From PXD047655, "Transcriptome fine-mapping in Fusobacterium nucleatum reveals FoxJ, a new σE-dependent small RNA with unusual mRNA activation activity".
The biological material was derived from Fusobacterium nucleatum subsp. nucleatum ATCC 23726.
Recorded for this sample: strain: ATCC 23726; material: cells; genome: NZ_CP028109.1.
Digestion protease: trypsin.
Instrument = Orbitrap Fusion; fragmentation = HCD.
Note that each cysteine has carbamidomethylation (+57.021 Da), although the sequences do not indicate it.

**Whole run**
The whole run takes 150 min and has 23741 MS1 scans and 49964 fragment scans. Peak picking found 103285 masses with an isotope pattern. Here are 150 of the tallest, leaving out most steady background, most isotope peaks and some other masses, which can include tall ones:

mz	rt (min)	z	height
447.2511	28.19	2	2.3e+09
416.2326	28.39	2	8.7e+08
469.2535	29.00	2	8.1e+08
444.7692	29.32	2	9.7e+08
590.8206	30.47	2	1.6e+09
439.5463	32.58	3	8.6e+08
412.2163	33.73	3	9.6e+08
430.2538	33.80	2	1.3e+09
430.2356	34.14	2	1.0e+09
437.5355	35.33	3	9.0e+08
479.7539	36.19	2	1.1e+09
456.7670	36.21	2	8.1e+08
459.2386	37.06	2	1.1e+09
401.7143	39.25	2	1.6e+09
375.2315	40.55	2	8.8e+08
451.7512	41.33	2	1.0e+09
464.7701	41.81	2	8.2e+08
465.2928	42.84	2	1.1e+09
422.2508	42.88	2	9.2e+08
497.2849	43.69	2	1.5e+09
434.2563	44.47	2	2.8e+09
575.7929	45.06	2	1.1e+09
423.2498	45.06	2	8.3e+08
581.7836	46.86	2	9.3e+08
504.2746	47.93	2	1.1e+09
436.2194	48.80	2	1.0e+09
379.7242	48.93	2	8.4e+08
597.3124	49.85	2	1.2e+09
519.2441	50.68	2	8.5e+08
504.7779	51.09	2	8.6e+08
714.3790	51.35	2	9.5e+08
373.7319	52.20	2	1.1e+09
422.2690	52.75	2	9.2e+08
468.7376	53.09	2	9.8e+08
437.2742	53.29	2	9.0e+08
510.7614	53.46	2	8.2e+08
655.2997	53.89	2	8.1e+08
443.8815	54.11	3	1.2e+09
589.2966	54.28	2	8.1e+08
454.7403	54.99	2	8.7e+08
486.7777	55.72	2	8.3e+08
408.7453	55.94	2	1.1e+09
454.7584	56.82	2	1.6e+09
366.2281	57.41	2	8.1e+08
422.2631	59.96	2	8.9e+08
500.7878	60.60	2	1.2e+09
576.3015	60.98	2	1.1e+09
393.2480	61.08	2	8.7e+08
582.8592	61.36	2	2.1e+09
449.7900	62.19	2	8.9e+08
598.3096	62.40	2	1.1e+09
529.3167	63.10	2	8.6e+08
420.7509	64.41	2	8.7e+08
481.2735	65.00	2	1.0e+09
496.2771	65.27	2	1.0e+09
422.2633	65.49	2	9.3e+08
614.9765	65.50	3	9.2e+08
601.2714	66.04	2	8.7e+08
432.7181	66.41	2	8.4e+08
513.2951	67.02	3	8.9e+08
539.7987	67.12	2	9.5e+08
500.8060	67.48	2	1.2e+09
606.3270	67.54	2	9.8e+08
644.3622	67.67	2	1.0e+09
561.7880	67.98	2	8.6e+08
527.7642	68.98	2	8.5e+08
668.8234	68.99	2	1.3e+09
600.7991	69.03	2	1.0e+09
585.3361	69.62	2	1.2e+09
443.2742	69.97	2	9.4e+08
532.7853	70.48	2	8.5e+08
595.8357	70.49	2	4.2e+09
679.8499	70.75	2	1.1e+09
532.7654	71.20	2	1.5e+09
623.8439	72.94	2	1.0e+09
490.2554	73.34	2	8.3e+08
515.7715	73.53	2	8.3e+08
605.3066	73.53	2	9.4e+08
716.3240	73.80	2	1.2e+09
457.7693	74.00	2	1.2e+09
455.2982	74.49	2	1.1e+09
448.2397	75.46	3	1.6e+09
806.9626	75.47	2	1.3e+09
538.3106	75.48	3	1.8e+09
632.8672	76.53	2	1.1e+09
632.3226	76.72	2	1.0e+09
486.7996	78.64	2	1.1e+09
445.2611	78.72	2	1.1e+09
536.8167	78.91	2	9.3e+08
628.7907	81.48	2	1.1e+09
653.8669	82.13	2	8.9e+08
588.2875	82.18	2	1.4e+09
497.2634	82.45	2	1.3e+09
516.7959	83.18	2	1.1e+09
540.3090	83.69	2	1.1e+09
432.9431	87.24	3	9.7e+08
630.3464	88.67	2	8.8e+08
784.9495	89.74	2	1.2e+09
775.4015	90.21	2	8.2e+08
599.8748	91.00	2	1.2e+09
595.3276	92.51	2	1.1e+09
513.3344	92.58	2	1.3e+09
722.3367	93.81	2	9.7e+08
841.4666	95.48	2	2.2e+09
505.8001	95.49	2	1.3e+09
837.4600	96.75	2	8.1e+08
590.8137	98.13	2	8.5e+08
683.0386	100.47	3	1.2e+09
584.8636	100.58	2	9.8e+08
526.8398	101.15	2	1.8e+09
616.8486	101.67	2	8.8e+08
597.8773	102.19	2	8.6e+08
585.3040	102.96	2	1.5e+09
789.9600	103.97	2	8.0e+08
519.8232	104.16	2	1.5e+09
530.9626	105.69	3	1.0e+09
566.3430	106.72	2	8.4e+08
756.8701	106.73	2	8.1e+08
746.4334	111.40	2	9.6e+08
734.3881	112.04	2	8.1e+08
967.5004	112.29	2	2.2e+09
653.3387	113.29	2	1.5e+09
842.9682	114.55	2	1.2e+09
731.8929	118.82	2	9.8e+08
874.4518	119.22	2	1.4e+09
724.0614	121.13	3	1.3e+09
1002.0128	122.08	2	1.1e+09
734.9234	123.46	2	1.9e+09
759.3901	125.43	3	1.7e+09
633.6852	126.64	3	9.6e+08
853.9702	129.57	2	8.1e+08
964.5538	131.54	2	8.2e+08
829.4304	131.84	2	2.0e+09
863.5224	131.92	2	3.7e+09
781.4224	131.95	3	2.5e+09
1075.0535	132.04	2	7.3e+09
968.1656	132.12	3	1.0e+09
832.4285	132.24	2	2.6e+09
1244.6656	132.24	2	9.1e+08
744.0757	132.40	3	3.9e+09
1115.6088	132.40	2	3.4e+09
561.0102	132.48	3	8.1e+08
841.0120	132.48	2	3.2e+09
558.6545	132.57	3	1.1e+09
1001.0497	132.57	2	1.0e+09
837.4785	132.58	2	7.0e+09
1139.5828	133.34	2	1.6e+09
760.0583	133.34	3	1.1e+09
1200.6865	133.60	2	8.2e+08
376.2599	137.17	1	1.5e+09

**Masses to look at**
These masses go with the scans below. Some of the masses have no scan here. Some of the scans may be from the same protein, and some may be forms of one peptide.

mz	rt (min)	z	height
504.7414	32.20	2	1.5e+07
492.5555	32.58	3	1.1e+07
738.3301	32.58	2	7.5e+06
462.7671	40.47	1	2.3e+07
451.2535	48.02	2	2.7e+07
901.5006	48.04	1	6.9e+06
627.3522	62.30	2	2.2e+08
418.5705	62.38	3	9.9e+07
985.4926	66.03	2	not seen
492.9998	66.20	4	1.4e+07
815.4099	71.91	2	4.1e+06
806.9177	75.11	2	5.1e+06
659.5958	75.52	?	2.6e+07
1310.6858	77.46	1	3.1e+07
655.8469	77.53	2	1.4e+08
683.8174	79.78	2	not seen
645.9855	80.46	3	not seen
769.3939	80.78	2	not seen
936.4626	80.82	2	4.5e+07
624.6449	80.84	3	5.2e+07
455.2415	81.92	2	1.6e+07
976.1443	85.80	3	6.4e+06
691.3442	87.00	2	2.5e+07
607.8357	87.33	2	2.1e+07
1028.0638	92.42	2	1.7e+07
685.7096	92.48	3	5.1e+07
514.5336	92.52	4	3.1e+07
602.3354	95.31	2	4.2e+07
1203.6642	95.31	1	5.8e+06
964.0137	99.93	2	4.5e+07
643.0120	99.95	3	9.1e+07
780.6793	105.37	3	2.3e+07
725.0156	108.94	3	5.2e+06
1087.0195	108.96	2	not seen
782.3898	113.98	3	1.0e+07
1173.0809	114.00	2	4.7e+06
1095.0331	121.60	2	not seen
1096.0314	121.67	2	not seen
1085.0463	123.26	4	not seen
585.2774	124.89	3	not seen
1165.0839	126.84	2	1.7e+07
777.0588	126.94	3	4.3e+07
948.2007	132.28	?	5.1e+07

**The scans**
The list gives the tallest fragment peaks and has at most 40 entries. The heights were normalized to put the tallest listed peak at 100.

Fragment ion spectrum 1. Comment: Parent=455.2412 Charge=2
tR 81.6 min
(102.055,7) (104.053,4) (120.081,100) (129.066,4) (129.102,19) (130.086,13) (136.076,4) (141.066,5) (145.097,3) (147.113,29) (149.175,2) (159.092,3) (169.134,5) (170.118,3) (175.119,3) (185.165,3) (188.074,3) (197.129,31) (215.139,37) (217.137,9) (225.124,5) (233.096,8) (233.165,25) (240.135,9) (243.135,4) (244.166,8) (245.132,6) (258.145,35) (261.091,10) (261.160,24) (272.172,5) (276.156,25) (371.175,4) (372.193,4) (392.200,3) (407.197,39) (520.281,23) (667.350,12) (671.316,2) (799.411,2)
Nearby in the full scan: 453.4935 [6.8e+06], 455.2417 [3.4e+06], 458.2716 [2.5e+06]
Candidates:
1. ELFLMEK - 99%
Fragment ions:
  102.055 a1
  104.053 M immonium
  120.081 F immonium
  129.102 y1-H2O
  130.086 y1-NH3
  147.113 y1
  215.139 a2
  217.137 internal-LM-CO
  225.124 b2-H2O
  233.096 internal-ME-CO
  233.165 internal-LF-CO
  243.135 b2
  245.132 internal-LM
  258.145 y2-H2O
  261.091 internal-ME
  261.160 internal-LF
  276.156 y2
  372.193 b3-H2O
  392.200 internal-FLM
  407.197 y3
  520.281 y4
  667.350 y5

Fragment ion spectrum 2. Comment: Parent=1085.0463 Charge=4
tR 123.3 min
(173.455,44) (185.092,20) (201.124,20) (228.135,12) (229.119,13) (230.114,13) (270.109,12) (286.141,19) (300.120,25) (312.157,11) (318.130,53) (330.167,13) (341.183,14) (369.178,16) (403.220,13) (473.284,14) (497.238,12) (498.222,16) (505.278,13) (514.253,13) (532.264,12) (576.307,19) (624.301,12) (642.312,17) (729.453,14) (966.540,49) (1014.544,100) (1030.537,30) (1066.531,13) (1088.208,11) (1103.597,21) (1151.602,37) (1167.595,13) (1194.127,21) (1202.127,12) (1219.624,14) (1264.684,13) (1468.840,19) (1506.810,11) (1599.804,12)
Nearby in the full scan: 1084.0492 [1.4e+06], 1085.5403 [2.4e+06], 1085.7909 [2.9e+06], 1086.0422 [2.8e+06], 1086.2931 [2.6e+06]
Candidates: unidentified

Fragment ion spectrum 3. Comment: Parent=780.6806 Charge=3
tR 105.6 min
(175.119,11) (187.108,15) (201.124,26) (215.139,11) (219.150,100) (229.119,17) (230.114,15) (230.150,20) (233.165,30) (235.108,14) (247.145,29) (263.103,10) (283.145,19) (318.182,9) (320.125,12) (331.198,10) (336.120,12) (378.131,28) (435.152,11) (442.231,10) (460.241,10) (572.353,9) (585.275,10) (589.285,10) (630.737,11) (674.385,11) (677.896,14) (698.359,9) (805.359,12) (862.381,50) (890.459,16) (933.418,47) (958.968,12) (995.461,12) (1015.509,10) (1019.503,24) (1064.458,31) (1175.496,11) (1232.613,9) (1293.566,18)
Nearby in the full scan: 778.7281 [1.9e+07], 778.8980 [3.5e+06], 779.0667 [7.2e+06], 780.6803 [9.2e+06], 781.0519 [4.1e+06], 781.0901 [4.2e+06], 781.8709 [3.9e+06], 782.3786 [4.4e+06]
Candidates: unknown

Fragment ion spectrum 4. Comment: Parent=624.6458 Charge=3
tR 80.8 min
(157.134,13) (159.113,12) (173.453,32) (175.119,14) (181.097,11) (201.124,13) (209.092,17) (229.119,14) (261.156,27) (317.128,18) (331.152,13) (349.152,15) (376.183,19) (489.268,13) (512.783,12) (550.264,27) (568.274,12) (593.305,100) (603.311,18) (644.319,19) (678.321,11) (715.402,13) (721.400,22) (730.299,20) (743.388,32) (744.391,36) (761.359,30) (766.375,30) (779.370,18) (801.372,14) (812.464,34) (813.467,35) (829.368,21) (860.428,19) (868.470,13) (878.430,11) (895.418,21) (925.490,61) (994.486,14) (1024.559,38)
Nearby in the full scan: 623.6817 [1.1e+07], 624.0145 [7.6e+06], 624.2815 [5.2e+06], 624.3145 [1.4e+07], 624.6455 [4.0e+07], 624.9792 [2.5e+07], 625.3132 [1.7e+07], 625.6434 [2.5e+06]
Candidates:
1. NPHSIETVVEYNLDNK - 99%
Fragment ions:
  261.156 y2
  331.152 b3-H2O
  376.183 y3
  489.268 y4
  603.311 y5
  678.321 b6
  761.359 b7-H2O
  766.375 y6
  779.370 b7
  860.428 b8-H2O
  878.430 b8
  895.418 y7
  994.486 y8
Likely interfering peptide: QPASFCGVVGFKPTYGR (3+), giving y1 175.119, y5 593.305, y6 721.400, y7 868.470, y8 925.490, y9 1024.559

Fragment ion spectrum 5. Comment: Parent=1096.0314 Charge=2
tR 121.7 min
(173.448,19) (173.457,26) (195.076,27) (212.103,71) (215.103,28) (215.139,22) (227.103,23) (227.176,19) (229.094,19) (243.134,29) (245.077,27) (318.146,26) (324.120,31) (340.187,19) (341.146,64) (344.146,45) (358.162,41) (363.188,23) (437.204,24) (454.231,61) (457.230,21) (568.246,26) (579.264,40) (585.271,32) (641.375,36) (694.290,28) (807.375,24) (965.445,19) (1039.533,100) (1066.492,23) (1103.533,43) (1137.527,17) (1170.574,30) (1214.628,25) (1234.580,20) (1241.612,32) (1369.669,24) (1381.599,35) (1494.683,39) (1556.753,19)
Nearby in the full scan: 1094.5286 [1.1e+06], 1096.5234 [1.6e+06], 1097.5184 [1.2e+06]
Candidates:
1. VDEILWQAMPWDVM[Oxidation]GGVAR at M+2 - 70%
2. none of these - 30%
Fragment ions:
  215.103 b2
  344.146 b3
  457.230 b4
  641.375 y7-CH4SO
  1039.533 y10-CH4SO
  1103.533 y10
  1170.574 y11-CH4SO
  1234.580 y11
  1241.612 y12-CH4SO
  1369.669 b11

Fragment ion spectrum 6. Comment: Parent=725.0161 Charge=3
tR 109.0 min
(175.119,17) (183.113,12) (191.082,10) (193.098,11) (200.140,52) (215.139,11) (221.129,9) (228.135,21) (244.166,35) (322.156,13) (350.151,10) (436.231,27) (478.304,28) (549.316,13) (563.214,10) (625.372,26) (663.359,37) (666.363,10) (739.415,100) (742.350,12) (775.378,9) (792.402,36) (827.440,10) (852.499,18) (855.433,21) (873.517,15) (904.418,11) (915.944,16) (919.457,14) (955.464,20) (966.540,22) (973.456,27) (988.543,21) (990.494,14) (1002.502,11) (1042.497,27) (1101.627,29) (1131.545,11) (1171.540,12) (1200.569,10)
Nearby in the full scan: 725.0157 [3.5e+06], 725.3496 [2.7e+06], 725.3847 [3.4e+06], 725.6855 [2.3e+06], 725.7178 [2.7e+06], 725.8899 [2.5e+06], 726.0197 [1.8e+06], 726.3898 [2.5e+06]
Candidates:
1. NIDNRELFESYENIFNR - 99%
Fragment ions:
  175.119 y1
  200.140 a2
  228.135 b2
  436.231 y3
  549.316 y4
  663.359 y5
  742.350 b6
  775.378 y6-NH3
  792.402 y6
  827.440 a7
  855.433 b7
  915.944 y14++
  955.464 y7
  973.456 y15++
  1002.502 b8
  1042.497 y8
  1131.545 b9
  1171.540 y9
  1200.569 b10-H2O

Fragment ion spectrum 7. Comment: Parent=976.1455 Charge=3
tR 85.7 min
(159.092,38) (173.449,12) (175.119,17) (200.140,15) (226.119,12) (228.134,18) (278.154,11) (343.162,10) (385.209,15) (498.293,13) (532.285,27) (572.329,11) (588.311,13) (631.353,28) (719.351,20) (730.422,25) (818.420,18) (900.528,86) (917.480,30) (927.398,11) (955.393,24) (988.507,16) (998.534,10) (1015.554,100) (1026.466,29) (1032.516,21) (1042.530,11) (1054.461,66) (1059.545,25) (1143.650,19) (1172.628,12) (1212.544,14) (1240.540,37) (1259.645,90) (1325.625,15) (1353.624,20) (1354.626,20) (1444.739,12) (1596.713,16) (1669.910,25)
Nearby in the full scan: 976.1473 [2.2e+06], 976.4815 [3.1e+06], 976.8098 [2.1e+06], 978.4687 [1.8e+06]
Candidates:
1. YQDRDNYVWIQDADKN[Deamidated]GLVVGTQAR at M+1 - 90%
Fragment ions:
  159.092 W immonium
  175.119 y1
  385.209 internal-N[Deamidated]GLV
  532.285 y5
  572.329 y11++
  631.353 y6
  730.422 y7
  900.528 y9
  927.398 a7
  955.393 b7
  998.534 y10-NH3
  1015.554 y10
  1026.466 a8
  1054.461 b8
  1143.650 y11
  1212.544 a9
  1240.540 b9
  1325.625 a10
  1353.624 b10
  1354.626 b10 13C
  1444.739 y14
  1596.713 b12

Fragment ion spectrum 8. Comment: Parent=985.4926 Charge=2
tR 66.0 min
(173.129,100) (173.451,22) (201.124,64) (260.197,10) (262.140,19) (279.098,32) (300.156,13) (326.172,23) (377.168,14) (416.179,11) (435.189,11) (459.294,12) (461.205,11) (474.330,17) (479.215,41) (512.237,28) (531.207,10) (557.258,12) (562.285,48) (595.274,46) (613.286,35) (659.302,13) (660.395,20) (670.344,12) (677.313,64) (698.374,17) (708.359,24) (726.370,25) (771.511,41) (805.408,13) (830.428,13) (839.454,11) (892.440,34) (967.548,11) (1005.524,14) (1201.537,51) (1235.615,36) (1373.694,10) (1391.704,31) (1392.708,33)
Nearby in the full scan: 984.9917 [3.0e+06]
Candidates:
1. SIYDVGVTEISKN[Deamidated]GKDDK at M+1 - 65%
2. none of these - 35%
Fragment ions:
  173.129 a2
  201.124 b2
  262.140 y2
  279.098 internal-YD
  377.168 y3
  416.179 internal-N[Deamidated]GKD
  435.189 internal-YDVG
  461.205 b4-H2O
  479.215 b4
  562.285 y5
  659.302 y6-H2O
  677.313 y6
  805.408 y7
  892.440 y8
  1005.524 y9
  1235.615 y11
  1373.694 y13-H2O
  1391.704 y13
  1392.708 y13 13C

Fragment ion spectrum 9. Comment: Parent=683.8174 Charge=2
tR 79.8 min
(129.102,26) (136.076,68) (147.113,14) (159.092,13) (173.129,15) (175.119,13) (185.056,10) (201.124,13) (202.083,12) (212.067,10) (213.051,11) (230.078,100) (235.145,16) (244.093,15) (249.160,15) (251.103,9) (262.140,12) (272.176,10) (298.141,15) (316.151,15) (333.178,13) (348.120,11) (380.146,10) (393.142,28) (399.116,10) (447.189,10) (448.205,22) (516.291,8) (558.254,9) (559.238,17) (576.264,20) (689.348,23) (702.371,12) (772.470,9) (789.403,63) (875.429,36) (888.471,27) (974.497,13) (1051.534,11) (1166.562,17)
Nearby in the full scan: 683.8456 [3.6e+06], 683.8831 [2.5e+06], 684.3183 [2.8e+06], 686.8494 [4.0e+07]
Candidates:
1. DNYVWIQDADK - 99%
Fragment ions:
  129.102 y1-H2O
  136.076 Y immonium
  147.113 y1
  159.092 W immonium
  202.083 a2
  212.067 b2-H2O
  213.051 b2-NH3
  230.078 b2
  244.093 internal-QD
  262.140 y2
  316.151 y3-NH3
  333.178 y3
  393.142 b3
  448.205 y4
  558.254 y5-H2O
  559.238 y5-NH3
  576.264 y5
  689.348 y6
  875.429 y7
  974.497 y8
Likely interfering peptide: VTDYVSWNGGLR (2+), giving y1 175.119, b2 201.124, y5 516.291, y6 702.371, y7 789.403, y8 888.471, y9 1051.534, y10 1166.562

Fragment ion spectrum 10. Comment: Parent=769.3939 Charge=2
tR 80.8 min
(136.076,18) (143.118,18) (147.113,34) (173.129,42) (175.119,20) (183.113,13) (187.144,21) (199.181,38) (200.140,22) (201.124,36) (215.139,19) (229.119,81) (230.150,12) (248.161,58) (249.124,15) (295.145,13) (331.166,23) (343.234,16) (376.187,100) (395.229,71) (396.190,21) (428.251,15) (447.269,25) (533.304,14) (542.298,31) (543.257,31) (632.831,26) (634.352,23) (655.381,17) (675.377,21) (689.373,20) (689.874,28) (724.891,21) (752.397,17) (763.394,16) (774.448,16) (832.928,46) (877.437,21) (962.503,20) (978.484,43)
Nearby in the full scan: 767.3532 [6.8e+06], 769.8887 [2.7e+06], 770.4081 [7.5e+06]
Candidates:
1. SINGGFGMVLDGSKR - 90%
Fragment ions:
  173.129 a2
  175.119 y1
  183.113 b2-H2O
  201.124 b2
  447.269 y4
  675.377 y6
  774.448 y7
  962.503 y9

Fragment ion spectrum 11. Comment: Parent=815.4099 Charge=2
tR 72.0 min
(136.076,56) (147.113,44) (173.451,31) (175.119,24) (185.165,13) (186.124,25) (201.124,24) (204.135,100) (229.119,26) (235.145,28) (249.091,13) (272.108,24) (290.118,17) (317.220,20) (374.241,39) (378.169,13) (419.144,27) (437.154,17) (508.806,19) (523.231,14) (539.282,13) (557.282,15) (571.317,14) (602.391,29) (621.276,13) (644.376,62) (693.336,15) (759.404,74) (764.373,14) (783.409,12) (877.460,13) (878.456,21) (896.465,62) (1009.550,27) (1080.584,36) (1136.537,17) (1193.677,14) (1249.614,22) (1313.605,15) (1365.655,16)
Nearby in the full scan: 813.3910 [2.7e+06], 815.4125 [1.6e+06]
Candidates:
1. GMTM[Oxidation]IALHN[Deamidated]GGGVGIGK - 99%
Fragment ions:
  147.113 y1
  186.124 y2-H2O
  204.135 y2
  249.091 internal-TM[Oxidation]
  272.108 b3-H2O
  290.118 b3
  317.220 y3
  374.241 y4
  419.144 b4-H2O
  437.154 b4
  557.282 b6-CH4SO
  621.276 b6
  644.376 y8
  759.404 y9
  783.409 precursor-CH4SO++
  896.465 y10
  1009.550 y11
  1080.584 y12
  1193.677 y13
  1313.605 b14

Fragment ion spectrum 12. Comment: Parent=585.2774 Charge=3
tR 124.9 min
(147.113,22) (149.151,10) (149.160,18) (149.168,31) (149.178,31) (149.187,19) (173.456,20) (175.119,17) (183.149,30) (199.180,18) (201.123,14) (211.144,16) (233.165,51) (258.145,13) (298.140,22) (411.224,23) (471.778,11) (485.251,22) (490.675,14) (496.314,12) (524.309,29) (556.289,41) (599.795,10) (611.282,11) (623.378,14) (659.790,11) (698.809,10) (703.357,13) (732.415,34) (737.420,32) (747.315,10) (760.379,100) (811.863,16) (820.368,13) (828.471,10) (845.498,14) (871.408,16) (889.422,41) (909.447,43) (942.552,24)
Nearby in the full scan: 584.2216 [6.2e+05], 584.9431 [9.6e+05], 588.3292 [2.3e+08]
Candidates: unknown

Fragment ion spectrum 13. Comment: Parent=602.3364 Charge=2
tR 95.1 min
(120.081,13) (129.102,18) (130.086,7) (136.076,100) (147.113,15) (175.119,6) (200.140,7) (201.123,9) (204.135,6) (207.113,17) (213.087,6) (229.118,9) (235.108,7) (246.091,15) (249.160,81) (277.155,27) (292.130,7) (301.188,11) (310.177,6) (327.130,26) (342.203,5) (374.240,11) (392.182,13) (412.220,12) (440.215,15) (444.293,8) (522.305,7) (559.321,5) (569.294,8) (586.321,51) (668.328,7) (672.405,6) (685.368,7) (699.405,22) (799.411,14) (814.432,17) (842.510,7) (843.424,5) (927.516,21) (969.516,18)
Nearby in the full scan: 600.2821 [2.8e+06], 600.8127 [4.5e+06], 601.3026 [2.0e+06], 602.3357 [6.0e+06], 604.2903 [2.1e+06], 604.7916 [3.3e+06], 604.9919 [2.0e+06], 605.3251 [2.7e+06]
Candidates:
1. LYLDLPDNIK - 99%
Fragment ions:
  129.102 y1-H2O
  130.086 y1-NH3
  136.076 Y immonium
  147.113 y1
  201.123 internal-LD-CO
  213.087 internal-PD
  229.118 internal-LD
  249.160 a2
  277.155 b2
  327.130 internal-PDN
  342.203 internal-LDL
  374.240 y3
  392.182 internal-YLD
  440.215 internal-LPDN
  569.294 y5-NH3
  586.321 y5
  699.405 y6
  814.432 y7
  927.516 y8

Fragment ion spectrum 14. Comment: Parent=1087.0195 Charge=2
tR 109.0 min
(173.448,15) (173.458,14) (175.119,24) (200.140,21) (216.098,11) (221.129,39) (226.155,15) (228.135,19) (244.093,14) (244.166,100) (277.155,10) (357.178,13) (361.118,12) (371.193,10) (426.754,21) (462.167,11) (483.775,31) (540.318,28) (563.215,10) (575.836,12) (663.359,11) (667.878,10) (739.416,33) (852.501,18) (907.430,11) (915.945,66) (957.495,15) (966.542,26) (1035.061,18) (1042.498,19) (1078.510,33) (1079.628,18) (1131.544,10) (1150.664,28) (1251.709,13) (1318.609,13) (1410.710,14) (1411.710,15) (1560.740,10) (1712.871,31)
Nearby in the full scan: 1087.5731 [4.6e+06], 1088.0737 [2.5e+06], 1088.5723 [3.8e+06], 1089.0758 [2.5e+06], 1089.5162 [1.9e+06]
The same neutral mass as scan 6, in a different charge state and at about the same time. Recurring here: scan 6's b2, b9, y1, y5, y8 and y14++.
Candidates:
1. NIDNRELFESYENIFNR - 90%
Fragment ions:
  175.119 y1
  200.140 a2
  228.135 b2
  357.178 internal-ENI
  663.359 y5
  907.430 y14-NH3++
  915.945 y14++
  1042.498 y8
  1078.510 precursor-NH3++
  1131.544 b9
  1318.609 y10
  1560.740 y12

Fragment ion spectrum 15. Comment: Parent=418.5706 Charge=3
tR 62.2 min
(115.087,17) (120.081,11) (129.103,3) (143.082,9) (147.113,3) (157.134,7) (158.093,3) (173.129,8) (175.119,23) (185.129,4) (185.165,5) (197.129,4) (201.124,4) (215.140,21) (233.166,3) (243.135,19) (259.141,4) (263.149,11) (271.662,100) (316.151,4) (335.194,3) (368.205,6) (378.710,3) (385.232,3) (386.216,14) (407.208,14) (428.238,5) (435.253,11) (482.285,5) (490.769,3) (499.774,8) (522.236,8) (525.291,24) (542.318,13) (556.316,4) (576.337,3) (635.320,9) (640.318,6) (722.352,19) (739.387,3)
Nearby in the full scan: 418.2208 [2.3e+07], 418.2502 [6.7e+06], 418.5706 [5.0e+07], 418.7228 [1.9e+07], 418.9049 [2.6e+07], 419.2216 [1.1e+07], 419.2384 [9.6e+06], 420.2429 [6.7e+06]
Candidates:
1. AALELVDPNRR - 99%
Fragment ions:
  115.087 a2
  143.082 b2
  157.134 internal-AL-CO
  158.093 y1-NH3
  175.119 y1
  185.129 internal-AL
  215.140 internal-LE-CO
  243.135 internal-LE
  263.149 y4-NH3++
  271.662 y4++
  368.205 internal-PNR
  378.710 y6++
  428.238 y3-NH3
  435.253 y7++
  490.769 y8-H2O++
  499.774 y8++
  525.291 y4-NH3
  542.318 y4
  556.316 y9++
  640.318 y5-NH3
  739.387 y6-NH3
Likely interfering peptide: ISLDMTR (2+), giving b2 201.124, y3 407.208, y4 522.236, y5 635.320, y6 722.352

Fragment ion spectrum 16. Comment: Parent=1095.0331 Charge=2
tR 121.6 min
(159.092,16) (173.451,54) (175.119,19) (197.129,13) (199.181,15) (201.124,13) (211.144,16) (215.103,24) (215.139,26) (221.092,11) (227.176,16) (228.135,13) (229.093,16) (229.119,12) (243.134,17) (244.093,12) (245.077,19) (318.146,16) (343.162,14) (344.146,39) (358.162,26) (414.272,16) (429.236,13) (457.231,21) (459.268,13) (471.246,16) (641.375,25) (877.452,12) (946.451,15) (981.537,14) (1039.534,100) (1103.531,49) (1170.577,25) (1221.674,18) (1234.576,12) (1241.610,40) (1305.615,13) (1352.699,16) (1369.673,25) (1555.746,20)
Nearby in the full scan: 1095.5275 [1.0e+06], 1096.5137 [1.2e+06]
Candidates:
1. VDEILWQAMPWDVM[Oxidation]GGVAR - 99%
Fragment ions:
  159.092 W immonium
  175.119 y1
  215.103 b2
  228.135 internal-GVA
  344.146 b3
  358.162 internal-DEI
  429.236 a4
  457.231 b4
  459.268 y5
  471.246 internal-DEIL
  641.375 y7-CH4SO
  1039.534 y10-CH4SO
  1103.531 y10
  1170.577 y11-CH4SO
  1234.576 y11
  1241.610 y12-CH4SO
  1305.615 y12
  1369.673 b11
  1555.746 y14-CH4SO

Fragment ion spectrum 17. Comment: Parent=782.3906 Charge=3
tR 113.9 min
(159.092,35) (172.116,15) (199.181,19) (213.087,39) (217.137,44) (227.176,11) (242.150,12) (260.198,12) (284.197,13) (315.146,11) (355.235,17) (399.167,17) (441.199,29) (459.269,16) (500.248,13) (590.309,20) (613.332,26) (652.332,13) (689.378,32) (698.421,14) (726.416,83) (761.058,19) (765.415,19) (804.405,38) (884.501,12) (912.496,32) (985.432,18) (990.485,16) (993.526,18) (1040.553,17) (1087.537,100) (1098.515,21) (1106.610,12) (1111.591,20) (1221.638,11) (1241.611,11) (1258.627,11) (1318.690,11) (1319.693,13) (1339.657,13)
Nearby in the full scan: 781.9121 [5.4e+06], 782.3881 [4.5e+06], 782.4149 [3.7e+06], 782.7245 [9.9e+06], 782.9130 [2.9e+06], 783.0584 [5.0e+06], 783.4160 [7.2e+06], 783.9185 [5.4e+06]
Relative to scan 16, this peptide measures about 156.10 Da heavier. Recurring here: that scan's y5. Moved by the same mass: scan 16's b3 to 500.248 (b4 here), b4 to 613.332 (b5 here).
Candidates:
1. RVDEILWQAM[Oxidation]PWDVMGGVAR - 99%
Fragment ions:
  159.092 W immonium
  199.181 internal-IL-CO
  227.176 internal-IL
  315.146 internal-WQ
  399.167 internal-PWD
  459.269 y5
  500.248 b4
  590.309 y6
  613.332 b5
  689.378 y7
  698.421 a6
  726.416 b6
  761.058 precursor-CH4SO+++
  804.405 y8
  884.501 a7
  912.496 b7
  990.485 y9
  1040.553 b8
  1087.537 y10
  1111.591 b9
  1241.611 b10-NH3
  1258.627 b10
Likely interfering peptide: MIPDIDILNYDIK (2+), giving y2 260.198, y5 652.332, y6 765.415, y8 993.526, y9 1106.610, y10 1221.638, y11 1318.690

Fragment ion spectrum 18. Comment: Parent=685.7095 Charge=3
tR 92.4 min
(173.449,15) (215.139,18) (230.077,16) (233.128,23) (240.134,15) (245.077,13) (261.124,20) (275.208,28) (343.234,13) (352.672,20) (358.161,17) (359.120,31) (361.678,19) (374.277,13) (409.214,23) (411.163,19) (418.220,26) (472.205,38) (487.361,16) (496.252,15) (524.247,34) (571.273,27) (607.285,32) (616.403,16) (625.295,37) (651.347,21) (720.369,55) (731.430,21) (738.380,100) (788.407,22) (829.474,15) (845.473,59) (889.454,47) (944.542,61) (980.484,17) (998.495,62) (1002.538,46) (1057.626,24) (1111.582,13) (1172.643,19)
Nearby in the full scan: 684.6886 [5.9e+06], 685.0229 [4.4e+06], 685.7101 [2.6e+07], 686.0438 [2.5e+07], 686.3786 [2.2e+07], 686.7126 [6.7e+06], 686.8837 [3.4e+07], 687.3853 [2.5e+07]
Candidates:
1. GTDHITLPYIVNDELVKK - 99%
Fragment ions:
  215.139 internal-IT
  230.077 internal-ND
  233.128 internal-PY-CO
  245.077 internal-DE
  261.124 internal-PY
  275.208 y2
  358.161 internal-DEL
  359.120 internal-NDE
  374.277 y3
  409.214 b8-H2O++
  411.163 b4
  418.220 b8++
  472.205 internal-NDEL
  487.361 y4
  496.252 a5
  524.247 b5
  607.285 b6-H2O
  616.403 y5
  625.295 b6
  720.369 b13++
  731.430 y6
  738.380 b7
  845.473 y7
  944.542 y8
  980.484 b9-H2O
  998.495 b9
  1057.626 y9
  1111.582 b10

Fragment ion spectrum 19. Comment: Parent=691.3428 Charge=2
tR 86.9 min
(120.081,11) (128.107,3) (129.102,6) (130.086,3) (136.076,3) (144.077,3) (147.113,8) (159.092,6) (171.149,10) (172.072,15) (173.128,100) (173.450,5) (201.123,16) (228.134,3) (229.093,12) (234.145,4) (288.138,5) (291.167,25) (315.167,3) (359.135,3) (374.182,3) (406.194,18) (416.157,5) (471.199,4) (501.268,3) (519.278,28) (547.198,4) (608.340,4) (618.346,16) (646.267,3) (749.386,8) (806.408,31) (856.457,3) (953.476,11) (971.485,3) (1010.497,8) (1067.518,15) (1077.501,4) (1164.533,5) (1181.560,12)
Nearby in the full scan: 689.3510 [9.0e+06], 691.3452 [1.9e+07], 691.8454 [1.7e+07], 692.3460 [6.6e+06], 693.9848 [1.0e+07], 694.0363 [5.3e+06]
Relative to scan 10, this peptide measures about 156.10 Da lighter. Recurring here: scan 10's b2. Moved by the same mass: scan 10's y4 to 291.167 (y3 here), y6 to 519.278 (y5 here), y7 to 618.346 (y6 here), y9 to 806.408 (y8 here).
Candidates:
1. SINGGFGMVLDGSK - 99%
Fragment ions:
  120.081 F immonium
  129.102 y1-H2O
  130.086 y1-NH3
  144.077 internal-NG-CO
  147.113 y1
  172.072 internal-NG
  173.128 a2
  201.123 b2
  228.134 internal-IN
  229.093 internal-NGG
  234.145 y2
  288.138 internal-GMV
  291.167 y3
  315.167 b3
  406.194 y4
  501.268 y5-H2O
  519.278 y5
  618.346 y6
  749.386 y7
  806.408 y8
  953.476 y9
  1010.497 y10
  1067.518 y11
  1164.533 y12-NH3
  1181.560 y12

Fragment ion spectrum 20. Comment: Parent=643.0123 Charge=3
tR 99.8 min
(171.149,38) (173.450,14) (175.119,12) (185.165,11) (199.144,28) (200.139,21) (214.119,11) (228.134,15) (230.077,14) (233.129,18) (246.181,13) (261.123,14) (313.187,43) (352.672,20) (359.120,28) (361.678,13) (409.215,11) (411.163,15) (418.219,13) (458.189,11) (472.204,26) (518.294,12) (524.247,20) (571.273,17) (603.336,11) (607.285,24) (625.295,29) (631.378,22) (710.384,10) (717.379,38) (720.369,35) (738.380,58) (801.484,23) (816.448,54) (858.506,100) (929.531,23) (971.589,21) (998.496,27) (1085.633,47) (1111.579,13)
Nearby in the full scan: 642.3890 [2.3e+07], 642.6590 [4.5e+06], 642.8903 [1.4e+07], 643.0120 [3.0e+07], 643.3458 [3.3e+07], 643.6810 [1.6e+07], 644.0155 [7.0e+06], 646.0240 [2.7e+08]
Against scan 18, the neutral mass is about 128.09 Da lighter. The peaks in common include that scan's b4, b5, b6, b7, b8++, b9, b10 and b13++. Moved by the same mass: scan 18's y3 to 246.181 (y2 here), y6 to 603.336 (y5 here), y7 to 717.379 (y6 here), y8 to 816.448 (y7 here), y9 to 929.531 (y8 here).
Candidates:
1. GTDHITLPYIVNDELVK - 99%
Fragment ions:
  246.181 y2
  359.120 internal-NDE
  409.215 b8-H2O++
  411.163 b4
  418.219 b8++
  458.189 internal-VNDE
  472.204 internal-NDEL
  524.247 b5
  603.336 y5
  607.285 b6-H2O
  625.295 b6
  710.384 a7
  717.379 y6
  720.369 b13++
  738.380 b7
  816.448 y7
  929.531 y8
  998.496 b9
  1111.579 b10
Likely interfering peptide: VVNLGGILITER (2+), giving y1 175.119, b2 199.144, b3 313.187, y4 518.294, y5 631.378, y7 801.484, y8 858.506, y9 971.589, y10 1085.633

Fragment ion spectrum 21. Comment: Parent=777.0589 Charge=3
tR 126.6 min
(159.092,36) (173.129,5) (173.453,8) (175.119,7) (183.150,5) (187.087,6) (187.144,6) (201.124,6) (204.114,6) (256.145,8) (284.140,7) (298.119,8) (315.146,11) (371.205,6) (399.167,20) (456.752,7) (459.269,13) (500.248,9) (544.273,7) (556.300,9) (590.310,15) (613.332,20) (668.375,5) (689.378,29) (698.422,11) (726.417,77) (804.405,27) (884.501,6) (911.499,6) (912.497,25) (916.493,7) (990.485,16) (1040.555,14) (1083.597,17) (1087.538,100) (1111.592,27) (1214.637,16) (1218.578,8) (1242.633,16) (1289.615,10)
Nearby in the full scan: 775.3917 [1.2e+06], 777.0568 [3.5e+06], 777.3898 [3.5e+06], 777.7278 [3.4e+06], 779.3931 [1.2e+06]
Against scan 17, this peptide measures about 16.00 Da lighter. The peaks in common include scan 17's b8, b9, y5, y6, y7, y8, y9 and y10. Shifted by that mass: scan 17's b10 to 1242.633.
Candidates:
1. RVDEILWQAMPWDVMGGVAR - 99%
Fragment ions:
  159.092 W immonium
  175.119 y1
  256.145 internal-PW-CO
  284.140 internal-PW
  315.146 internal-WQ
  371.205 b3
  399.167 internal-PWD
  456.752 b7++
  459.269 y5
  500.248 b4
  544.273 y10++
  556.300 b9++
  590.310 y6
  613.332 b5
  689.378 y7
  698.422 a6
  726.417 b6
  804.405 y8
  884.501 a7
  912.497 b7
  990.485 y9
  1040.555 b8
  1083.597 a9
  1087.538 y10
  1111.592 b9
  1214.637 a10
  1218.578 y11
  1242.633 b10
  1289.615 y12

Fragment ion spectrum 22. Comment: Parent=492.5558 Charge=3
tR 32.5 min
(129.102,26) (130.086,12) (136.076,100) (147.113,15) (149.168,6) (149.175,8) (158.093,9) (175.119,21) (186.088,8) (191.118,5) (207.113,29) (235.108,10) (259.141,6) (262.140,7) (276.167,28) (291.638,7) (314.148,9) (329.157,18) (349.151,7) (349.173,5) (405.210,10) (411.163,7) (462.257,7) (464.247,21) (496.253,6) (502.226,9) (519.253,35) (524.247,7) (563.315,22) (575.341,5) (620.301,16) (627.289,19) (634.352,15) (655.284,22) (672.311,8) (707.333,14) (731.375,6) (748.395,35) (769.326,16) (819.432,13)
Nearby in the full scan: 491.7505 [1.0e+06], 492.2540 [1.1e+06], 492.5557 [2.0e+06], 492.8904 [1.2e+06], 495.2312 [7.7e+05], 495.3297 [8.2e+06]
Candidates:
1. GRDYYNSTNETR - 99%
Fragment ions:
  136.076 Y immonium
  158.093 y1-NH3
  175.119 y1
  259.141 y2-NH3
  276.167 y2
  329.157 b3
  405.210 y3
  502.226 y4-NH3
  519.253 y4
  620.301 y5
  627.289 a5
  655.284 b5
  707.333 y6
  769.326 b6
Likely interfering peptide: YANAVTSTR (2+), giving b2 235.108, b3 349.151, y4 464.247, y5 563.315, y6 634.352, y7 748.395, y8 819.432

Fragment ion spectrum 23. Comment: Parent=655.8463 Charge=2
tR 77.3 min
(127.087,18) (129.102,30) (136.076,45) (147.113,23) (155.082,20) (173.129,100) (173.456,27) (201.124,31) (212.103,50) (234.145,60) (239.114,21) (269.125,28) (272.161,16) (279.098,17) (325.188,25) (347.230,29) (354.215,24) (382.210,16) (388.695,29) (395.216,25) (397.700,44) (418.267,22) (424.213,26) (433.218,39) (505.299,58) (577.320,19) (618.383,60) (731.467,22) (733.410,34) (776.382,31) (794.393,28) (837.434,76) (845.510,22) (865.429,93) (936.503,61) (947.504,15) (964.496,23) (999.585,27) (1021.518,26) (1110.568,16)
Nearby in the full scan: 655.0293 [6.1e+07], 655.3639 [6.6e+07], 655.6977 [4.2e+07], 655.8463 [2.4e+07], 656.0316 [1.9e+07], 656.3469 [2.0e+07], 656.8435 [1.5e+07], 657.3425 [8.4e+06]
Candidates:
1. SIYDVGVTEISK - 99%
Fragment ions:
  129.102 y1-H2O
  136.076 Y immonium
  147.113 y1
  173.129 a2
  201.124 b2
  234.145 y2
  347.230 y3
  577.320 y5
  733.410 y7
  947.504 y9
  1110.568 y10
Likely interfering peptide: THRPTGGSAVGPNIISALSK (3+), giving b2 239.114, b3 395.216, y4 418.267, y5 505.299, y6 618.383, y7 731.467, b8 794.393, y8 845.510, b9 865.429, b10 964.496, y10 999.585, b11 1021.518

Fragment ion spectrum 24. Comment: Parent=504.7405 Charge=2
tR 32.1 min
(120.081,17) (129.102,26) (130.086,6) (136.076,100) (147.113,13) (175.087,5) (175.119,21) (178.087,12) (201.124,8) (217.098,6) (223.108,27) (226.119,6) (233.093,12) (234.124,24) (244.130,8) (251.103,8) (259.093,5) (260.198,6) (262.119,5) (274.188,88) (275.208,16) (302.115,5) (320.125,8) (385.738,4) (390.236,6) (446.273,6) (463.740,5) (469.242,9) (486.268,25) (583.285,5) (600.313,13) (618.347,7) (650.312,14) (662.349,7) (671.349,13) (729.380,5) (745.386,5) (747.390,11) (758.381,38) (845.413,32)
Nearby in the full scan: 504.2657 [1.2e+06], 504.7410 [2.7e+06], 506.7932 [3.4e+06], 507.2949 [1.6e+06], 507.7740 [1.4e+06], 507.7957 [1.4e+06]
Candidates:
1. YSSANPDVR - 99%
Fragment ions:
  136.076 Y immonium
  175.119 y1
  223.108 a2
  233.093 b2-H2O
  251.103 b2
  274.188 y2
  320.125 b3-H2O
  469.242 y4-NH3
  486.268 y4
  583.285 y5-NH3
  600.313 y5
  671.349 y6
  758.381 y7
  845.413 y8

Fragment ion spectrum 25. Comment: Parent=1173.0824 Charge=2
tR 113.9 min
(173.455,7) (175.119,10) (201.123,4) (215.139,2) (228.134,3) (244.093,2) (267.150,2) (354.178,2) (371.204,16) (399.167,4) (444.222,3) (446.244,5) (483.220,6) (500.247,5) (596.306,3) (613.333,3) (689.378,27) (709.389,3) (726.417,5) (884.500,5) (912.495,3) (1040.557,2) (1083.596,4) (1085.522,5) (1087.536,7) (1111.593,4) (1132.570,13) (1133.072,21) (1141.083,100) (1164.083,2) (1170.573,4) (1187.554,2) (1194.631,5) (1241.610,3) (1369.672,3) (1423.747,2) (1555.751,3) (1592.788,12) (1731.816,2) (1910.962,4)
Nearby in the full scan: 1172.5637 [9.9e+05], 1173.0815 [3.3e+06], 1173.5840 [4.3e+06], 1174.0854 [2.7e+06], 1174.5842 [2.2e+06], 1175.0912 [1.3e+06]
Same neutral mass as scan 17, in a different charge state and at about the same time. Recurring here: scan 17's b4, b5, b6, b7, b8, b9, y7 and y10.
Candidates:
1. RVDEILWQAM[Oxidation]PWDVMGGVAR - 99%
Fragment ions:
  175.119 y1
  228.134 internal-GVA
  354.178 b3-NH3
  371.204 b3
  399.167 internal-PWD
  483.220 b4-NH3
  500.247 b4
  596.306 b5-NH3
  613.333 b5
  689.378 y7
  709.389 b6-NH3
  726.417 b6
  884.500 a7
  912.495 b7
  1040.557 b8
  1083.596 a9
  1087.536 y10
  1111.593 b9
  1141.083 precursor-CH4SO++
  1164.083 precursor-H2O++
  1170.573 y11-CH4SO
  1194.631 b10-CH4SO
  1241.610 b10-NH3
  1369.672 y13-CH4SO
  1555.751 y14-CH4SO
  1592.788 b13-CH4SO
  1910.962 y17-CH4SO

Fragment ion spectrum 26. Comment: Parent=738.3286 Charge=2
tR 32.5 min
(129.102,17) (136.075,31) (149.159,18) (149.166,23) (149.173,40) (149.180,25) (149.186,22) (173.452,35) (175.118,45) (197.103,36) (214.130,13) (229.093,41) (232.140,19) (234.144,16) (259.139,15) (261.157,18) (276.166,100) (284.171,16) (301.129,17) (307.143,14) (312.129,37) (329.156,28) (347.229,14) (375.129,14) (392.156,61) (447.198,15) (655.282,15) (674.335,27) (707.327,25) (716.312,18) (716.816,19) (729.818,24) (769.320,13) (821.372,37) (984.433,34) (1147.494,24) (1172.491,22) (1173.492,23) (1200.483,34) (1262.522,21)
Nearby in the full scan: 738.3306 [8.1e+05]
The same neutral mass as scan 22, at another charge and at about the same time. Recurring here: that scan's b3, b5, b6, y1, y2 and y6.
Candidates:
1. GRDYYNSTNETR - 99%
Fragment ions:
  136.075 Y immonium
  175.118 y1
  197.103 b2-NH3
  214.130 b2
  259.139 y2-NH3
  276.166 y2
  312.129 b3-NH3
  329.156 b3
  655.282 b5
  707.327 y6
  729.818 precursor-NH3++
  769.320 b6
  821.372 y7
  984.433 y8
  1147.494 y9
  1172.491 a10
  1173.492 a10 13C
  1200.483 b10
  1262.522 y10

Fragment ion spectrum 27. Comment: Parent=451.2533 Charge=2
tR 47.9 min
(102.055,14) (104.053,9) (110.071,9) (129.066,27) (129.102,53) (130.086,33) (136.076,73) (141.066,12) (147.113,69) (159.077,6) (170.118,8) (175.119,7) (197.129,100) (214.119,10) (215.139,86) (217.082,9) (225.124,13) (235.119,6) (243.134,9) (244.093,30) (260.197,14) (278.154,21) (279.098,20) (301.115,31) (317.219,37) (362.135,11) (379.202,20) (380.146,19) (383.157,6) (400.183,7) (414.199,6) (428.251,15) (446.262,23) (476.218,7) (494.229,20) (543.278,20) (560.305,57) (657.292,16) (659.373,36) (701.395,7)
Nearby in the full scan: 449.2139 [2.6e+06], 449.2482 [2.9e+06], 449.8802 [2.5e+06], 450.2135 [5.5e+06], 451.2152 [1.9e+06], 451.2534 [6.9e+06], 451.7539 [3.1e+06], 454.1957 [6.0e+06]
Candidates:
1. ELVNEGLK - 99%
Fragment ions:
  102.055 a1
  129.102 y1-H2O
  130.086 y1-NH3
  147.113 y1
  214.119 internal-VN
  215.139 a2
  225.124 b2-H2O
  243.134 b2
  244.093 internal-NE
  260.197 y2
  301.115 internal-NEG
  317.219 y3
  400.183 internal-VNEG
  414.199 internal-NEGL
  428.251 y4-H2O
  446.262 y4
  543.278 y5-NH3
  560.305 y5
  659.373 y6

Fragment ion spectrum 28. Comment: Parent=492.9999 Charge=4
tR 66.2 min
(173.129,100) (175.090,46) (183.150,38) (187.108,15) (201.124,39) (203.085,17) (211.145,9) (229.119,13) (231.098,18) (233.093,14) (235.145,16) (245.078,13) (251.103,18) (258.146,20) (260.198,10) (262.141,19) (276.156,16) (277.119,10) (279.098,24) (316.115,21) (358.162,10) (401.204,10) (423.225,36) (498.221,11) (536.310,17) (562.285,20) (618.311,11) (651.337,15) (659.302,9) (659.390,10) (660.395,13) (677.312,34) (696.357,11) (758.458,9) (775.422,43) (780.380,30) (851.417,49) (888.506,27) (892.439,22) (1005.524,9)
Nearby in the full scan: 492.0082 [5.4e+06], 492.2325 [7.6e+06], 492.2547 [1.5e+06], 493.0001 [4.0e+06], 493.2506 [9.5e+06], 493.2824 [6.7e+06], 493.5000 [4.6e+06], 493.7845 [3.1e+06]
Relative to scan 23, the neutral mass is about 658.29 Da heavier. Shared peaks include that scan's b2. Shifted by that mass: that scan's y2 to 892.439 (y8 here), y3 to 1005.524 (y9 here).
Candidates:
1. SIYDVGVTEISKN[Deamidated]GKDDK - 90%
Fragment ions:
  173.129 a2
  201.124 b2
  258.146 internal-GVT
  262.141 y2
  562.285 y5
  618.311 y11++
  659.302 y6-H2O
  677.312 y6
  696.357 y13++
  892.439 y8
  1005.524 y9

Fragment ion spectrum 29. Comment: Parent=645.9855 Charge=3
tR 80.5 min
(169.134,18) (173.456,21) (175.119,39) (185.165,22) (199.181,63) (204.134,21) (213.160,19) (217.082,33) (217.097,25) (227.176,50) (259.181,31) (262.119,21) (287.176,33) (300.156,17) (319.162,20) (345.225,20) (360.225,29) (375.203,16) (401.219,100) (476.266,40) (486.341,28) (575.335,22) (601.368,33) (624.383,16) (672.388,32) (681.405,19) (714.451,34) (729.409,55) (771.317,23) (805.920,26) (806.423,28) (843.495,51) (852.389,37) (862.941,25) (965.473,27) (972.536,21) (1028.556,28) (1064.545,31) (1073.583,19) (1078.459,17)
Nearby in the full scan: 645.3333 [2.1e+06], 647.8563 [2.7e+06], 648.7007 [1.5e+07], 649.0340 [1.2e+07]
Candidates:
1. FNEM[Oxidation]VRN[Deamidated]GEIGPVMLGR - 80%
2. FNEM[Oxidation]VR[Deamidated]NGEIGPVMLGR - 15%
Fragment ions (first sequence):
  175.119 y1
  262.119 b2
  300.156 internal-GEI
  345.225 y3
  476.266 y4
  575.335 y5
  672.388 y6
  729.409 y7
  1028.556 y10

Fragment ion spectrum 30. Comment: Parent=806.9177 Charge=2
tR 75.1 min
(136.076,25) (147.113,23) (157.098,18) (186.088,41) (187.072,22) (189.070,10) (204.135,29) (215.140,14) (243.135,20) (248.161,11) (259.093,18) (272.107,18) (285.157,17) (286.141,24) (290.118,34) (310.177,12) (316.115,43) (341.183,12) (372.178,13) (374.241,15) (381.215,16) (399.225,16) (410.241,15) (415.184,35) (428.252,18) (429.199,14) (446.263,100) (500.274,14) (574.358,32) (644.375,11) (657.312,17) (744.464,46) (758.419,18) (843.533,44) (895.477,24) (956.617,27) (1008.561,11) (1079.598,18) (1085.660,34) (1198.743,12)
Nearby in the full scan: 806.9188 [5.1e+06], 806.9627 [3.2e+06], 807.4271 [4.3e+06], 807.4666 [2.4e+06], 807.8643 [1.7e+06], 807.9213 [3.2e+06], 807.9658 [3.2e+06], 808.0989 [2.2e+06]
Relative to scan 11, this peptide measures about 16.98 Da lighter. The peaks in common include that scan's b3, y1, y2, y4 and y8.
Candidates:
1. GMTMIALHNGGGVGIGK - 99%
Fragment ions:
  147.113 y1
  189.070 b2
  204.135 y2
  272.107 b3-H2O
  290.118 b3
  374.241 y4
  644.375 y8
  758.419 y9
  895.477 y10
  1008.561 y11
  1079.598 y12
Likely interfering peptide: VGEEIEIVGIKPTTK (2+), giving b2 157.098, y2 248.161, b3 286.141, b4 415.184, y4 446.263, y5 574.358, b6 657.312, y7 744.464, y8 843.533, y9 956.617, y10 1085.660, y11 1198.743

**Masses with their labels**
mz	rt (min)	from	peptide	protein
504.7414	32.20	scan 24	YSSANPDVR	Uncharacterized protein (D5RF13)
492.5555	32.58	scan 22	GRDYYNSTNETR	Uncharacterized protein (D5RF13)
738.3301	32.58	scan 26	GRDYYNSTNETR	Uncharacterized protein (D5RF13)
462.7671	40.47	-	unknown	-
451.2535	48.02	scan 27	ELVNEGLK	hutU
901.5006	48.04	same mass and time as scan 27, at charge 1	ELVNEGLK	hutU
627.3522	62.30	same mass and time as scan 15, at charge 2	AALELVDPNRR	hutU
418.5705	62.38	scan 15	AALELVDPNRR	hutU
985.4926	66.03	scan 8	SIYDVGVTEISKN[Deamidated]GKDDK at M+1 (uncertain)	hutU, if the peptide is right
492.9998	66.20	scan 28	SIYDVGVTEISKN[Deamidated]GKDDK	hutU
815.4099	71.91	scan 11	GMTM[Oxidation]IALHN[Deamidated]GGGVGIGK	hutU
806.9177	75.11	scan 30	GMTMIALHNGGGVGIGK	hutU
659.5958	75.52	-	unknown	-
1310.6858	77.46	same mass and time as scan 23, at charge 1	SIYDVGVTEISK	hutU
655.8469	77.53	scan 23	SIYDVGVTEISK	hutU
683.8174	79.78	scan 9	DNYVWIQDADK	hutU
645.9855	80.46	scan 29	FNEM[Oxidation]VRN[Deamidated]GEIGPVMLGR (site uncertain)	hutU
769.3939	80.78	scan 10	SINGGFGMVLDGSKR	hutU
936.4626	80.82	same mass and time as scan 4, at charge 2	NPHSIETVVEYNLDNK	hutU
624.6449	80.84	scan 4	NPHSIETVVEYNLDNK	hutU
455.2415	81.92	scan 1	ELFLMEK	Uncharacterized protein (D5RF13)
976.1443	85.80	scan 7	YQDRDNYVWIQDADKN[Deamidated]GLVVGTQAR at M+1	hutU
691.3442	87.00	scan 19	SINGGFGMVLDGSK	hutU
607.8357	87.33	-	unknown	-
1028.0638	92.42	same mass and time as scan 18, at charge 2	GTDHITLPYIVNDELVKK	hutU
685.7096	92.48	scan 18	GTDHITLPYIVNDELVKK	hutU
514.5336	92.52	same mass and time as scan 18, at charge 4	GTDHITLPYIVNDELVKK	hutU
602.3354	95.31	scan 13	LYLDLPDNIK	Uncharacterized protein (D5RF13)
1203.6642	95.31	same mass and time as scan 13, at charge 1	LYLDLPDNIK	Uncharacterized protein (D5RF13)
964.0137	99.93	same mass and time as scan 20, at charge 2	GTDHITLPYIVNDELVK	hutU
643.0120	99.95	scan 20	GTDHITLPYIVNDELVK	hutU
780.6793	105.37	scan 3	unknown	-
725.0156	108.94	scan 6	NIDNRELFESYENIFNR	Uncharacterized protein (D5RF13)
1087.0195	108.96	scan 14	NIDNRELFESYENIFNR	Uncharacterized protein (D5RF13)
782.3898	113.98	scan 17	RVDEILWQAM[Oxidation]PWDVMGGVAR	hutU
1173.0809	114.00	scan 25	RVDEILWQAM[Oxidation]PWDVMGGVAR	hutU
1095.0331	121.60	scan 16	VDEILWQAMPWDVM[Oxidation]GGVAR	hutU
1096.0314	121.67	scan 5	VDEILWQAMPWDVM[Oxidation]GGVAR at M+2 (uncertain)	hutU, if the peptide is right
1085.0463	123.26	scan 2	unknown	-
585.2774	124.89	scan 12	unknown	-
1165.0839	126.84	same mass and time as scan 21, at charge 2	RVDEILWQAMPWDVMGGVAR	hutU
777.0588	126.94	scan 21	RVDEILWQAMPWDVMGGVAR	hutU
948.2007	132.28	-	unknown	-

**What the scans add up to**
- Scans 1, 6, 13, 14, 22, 24 and 26: 5 peptides of Uncharacterized protein (HMPREF0397_1798, D5RF13). These scans cover residues 70-115 and 220-228 of its 364 residues.
- Scans 4, 7, 9, 10, 11, 15, 16, 17, 18, 19, 20, 21, 23, 25, 27, 28, 29 and 30: 15 peptides of Urocanate hydratase (hutU, D5RDU2). These scans cover residues 380-387, 413-430, 473-508, 524-540, 580-630 and 636-669 of its 673 residues. Scans 5 and 8 may belong here too.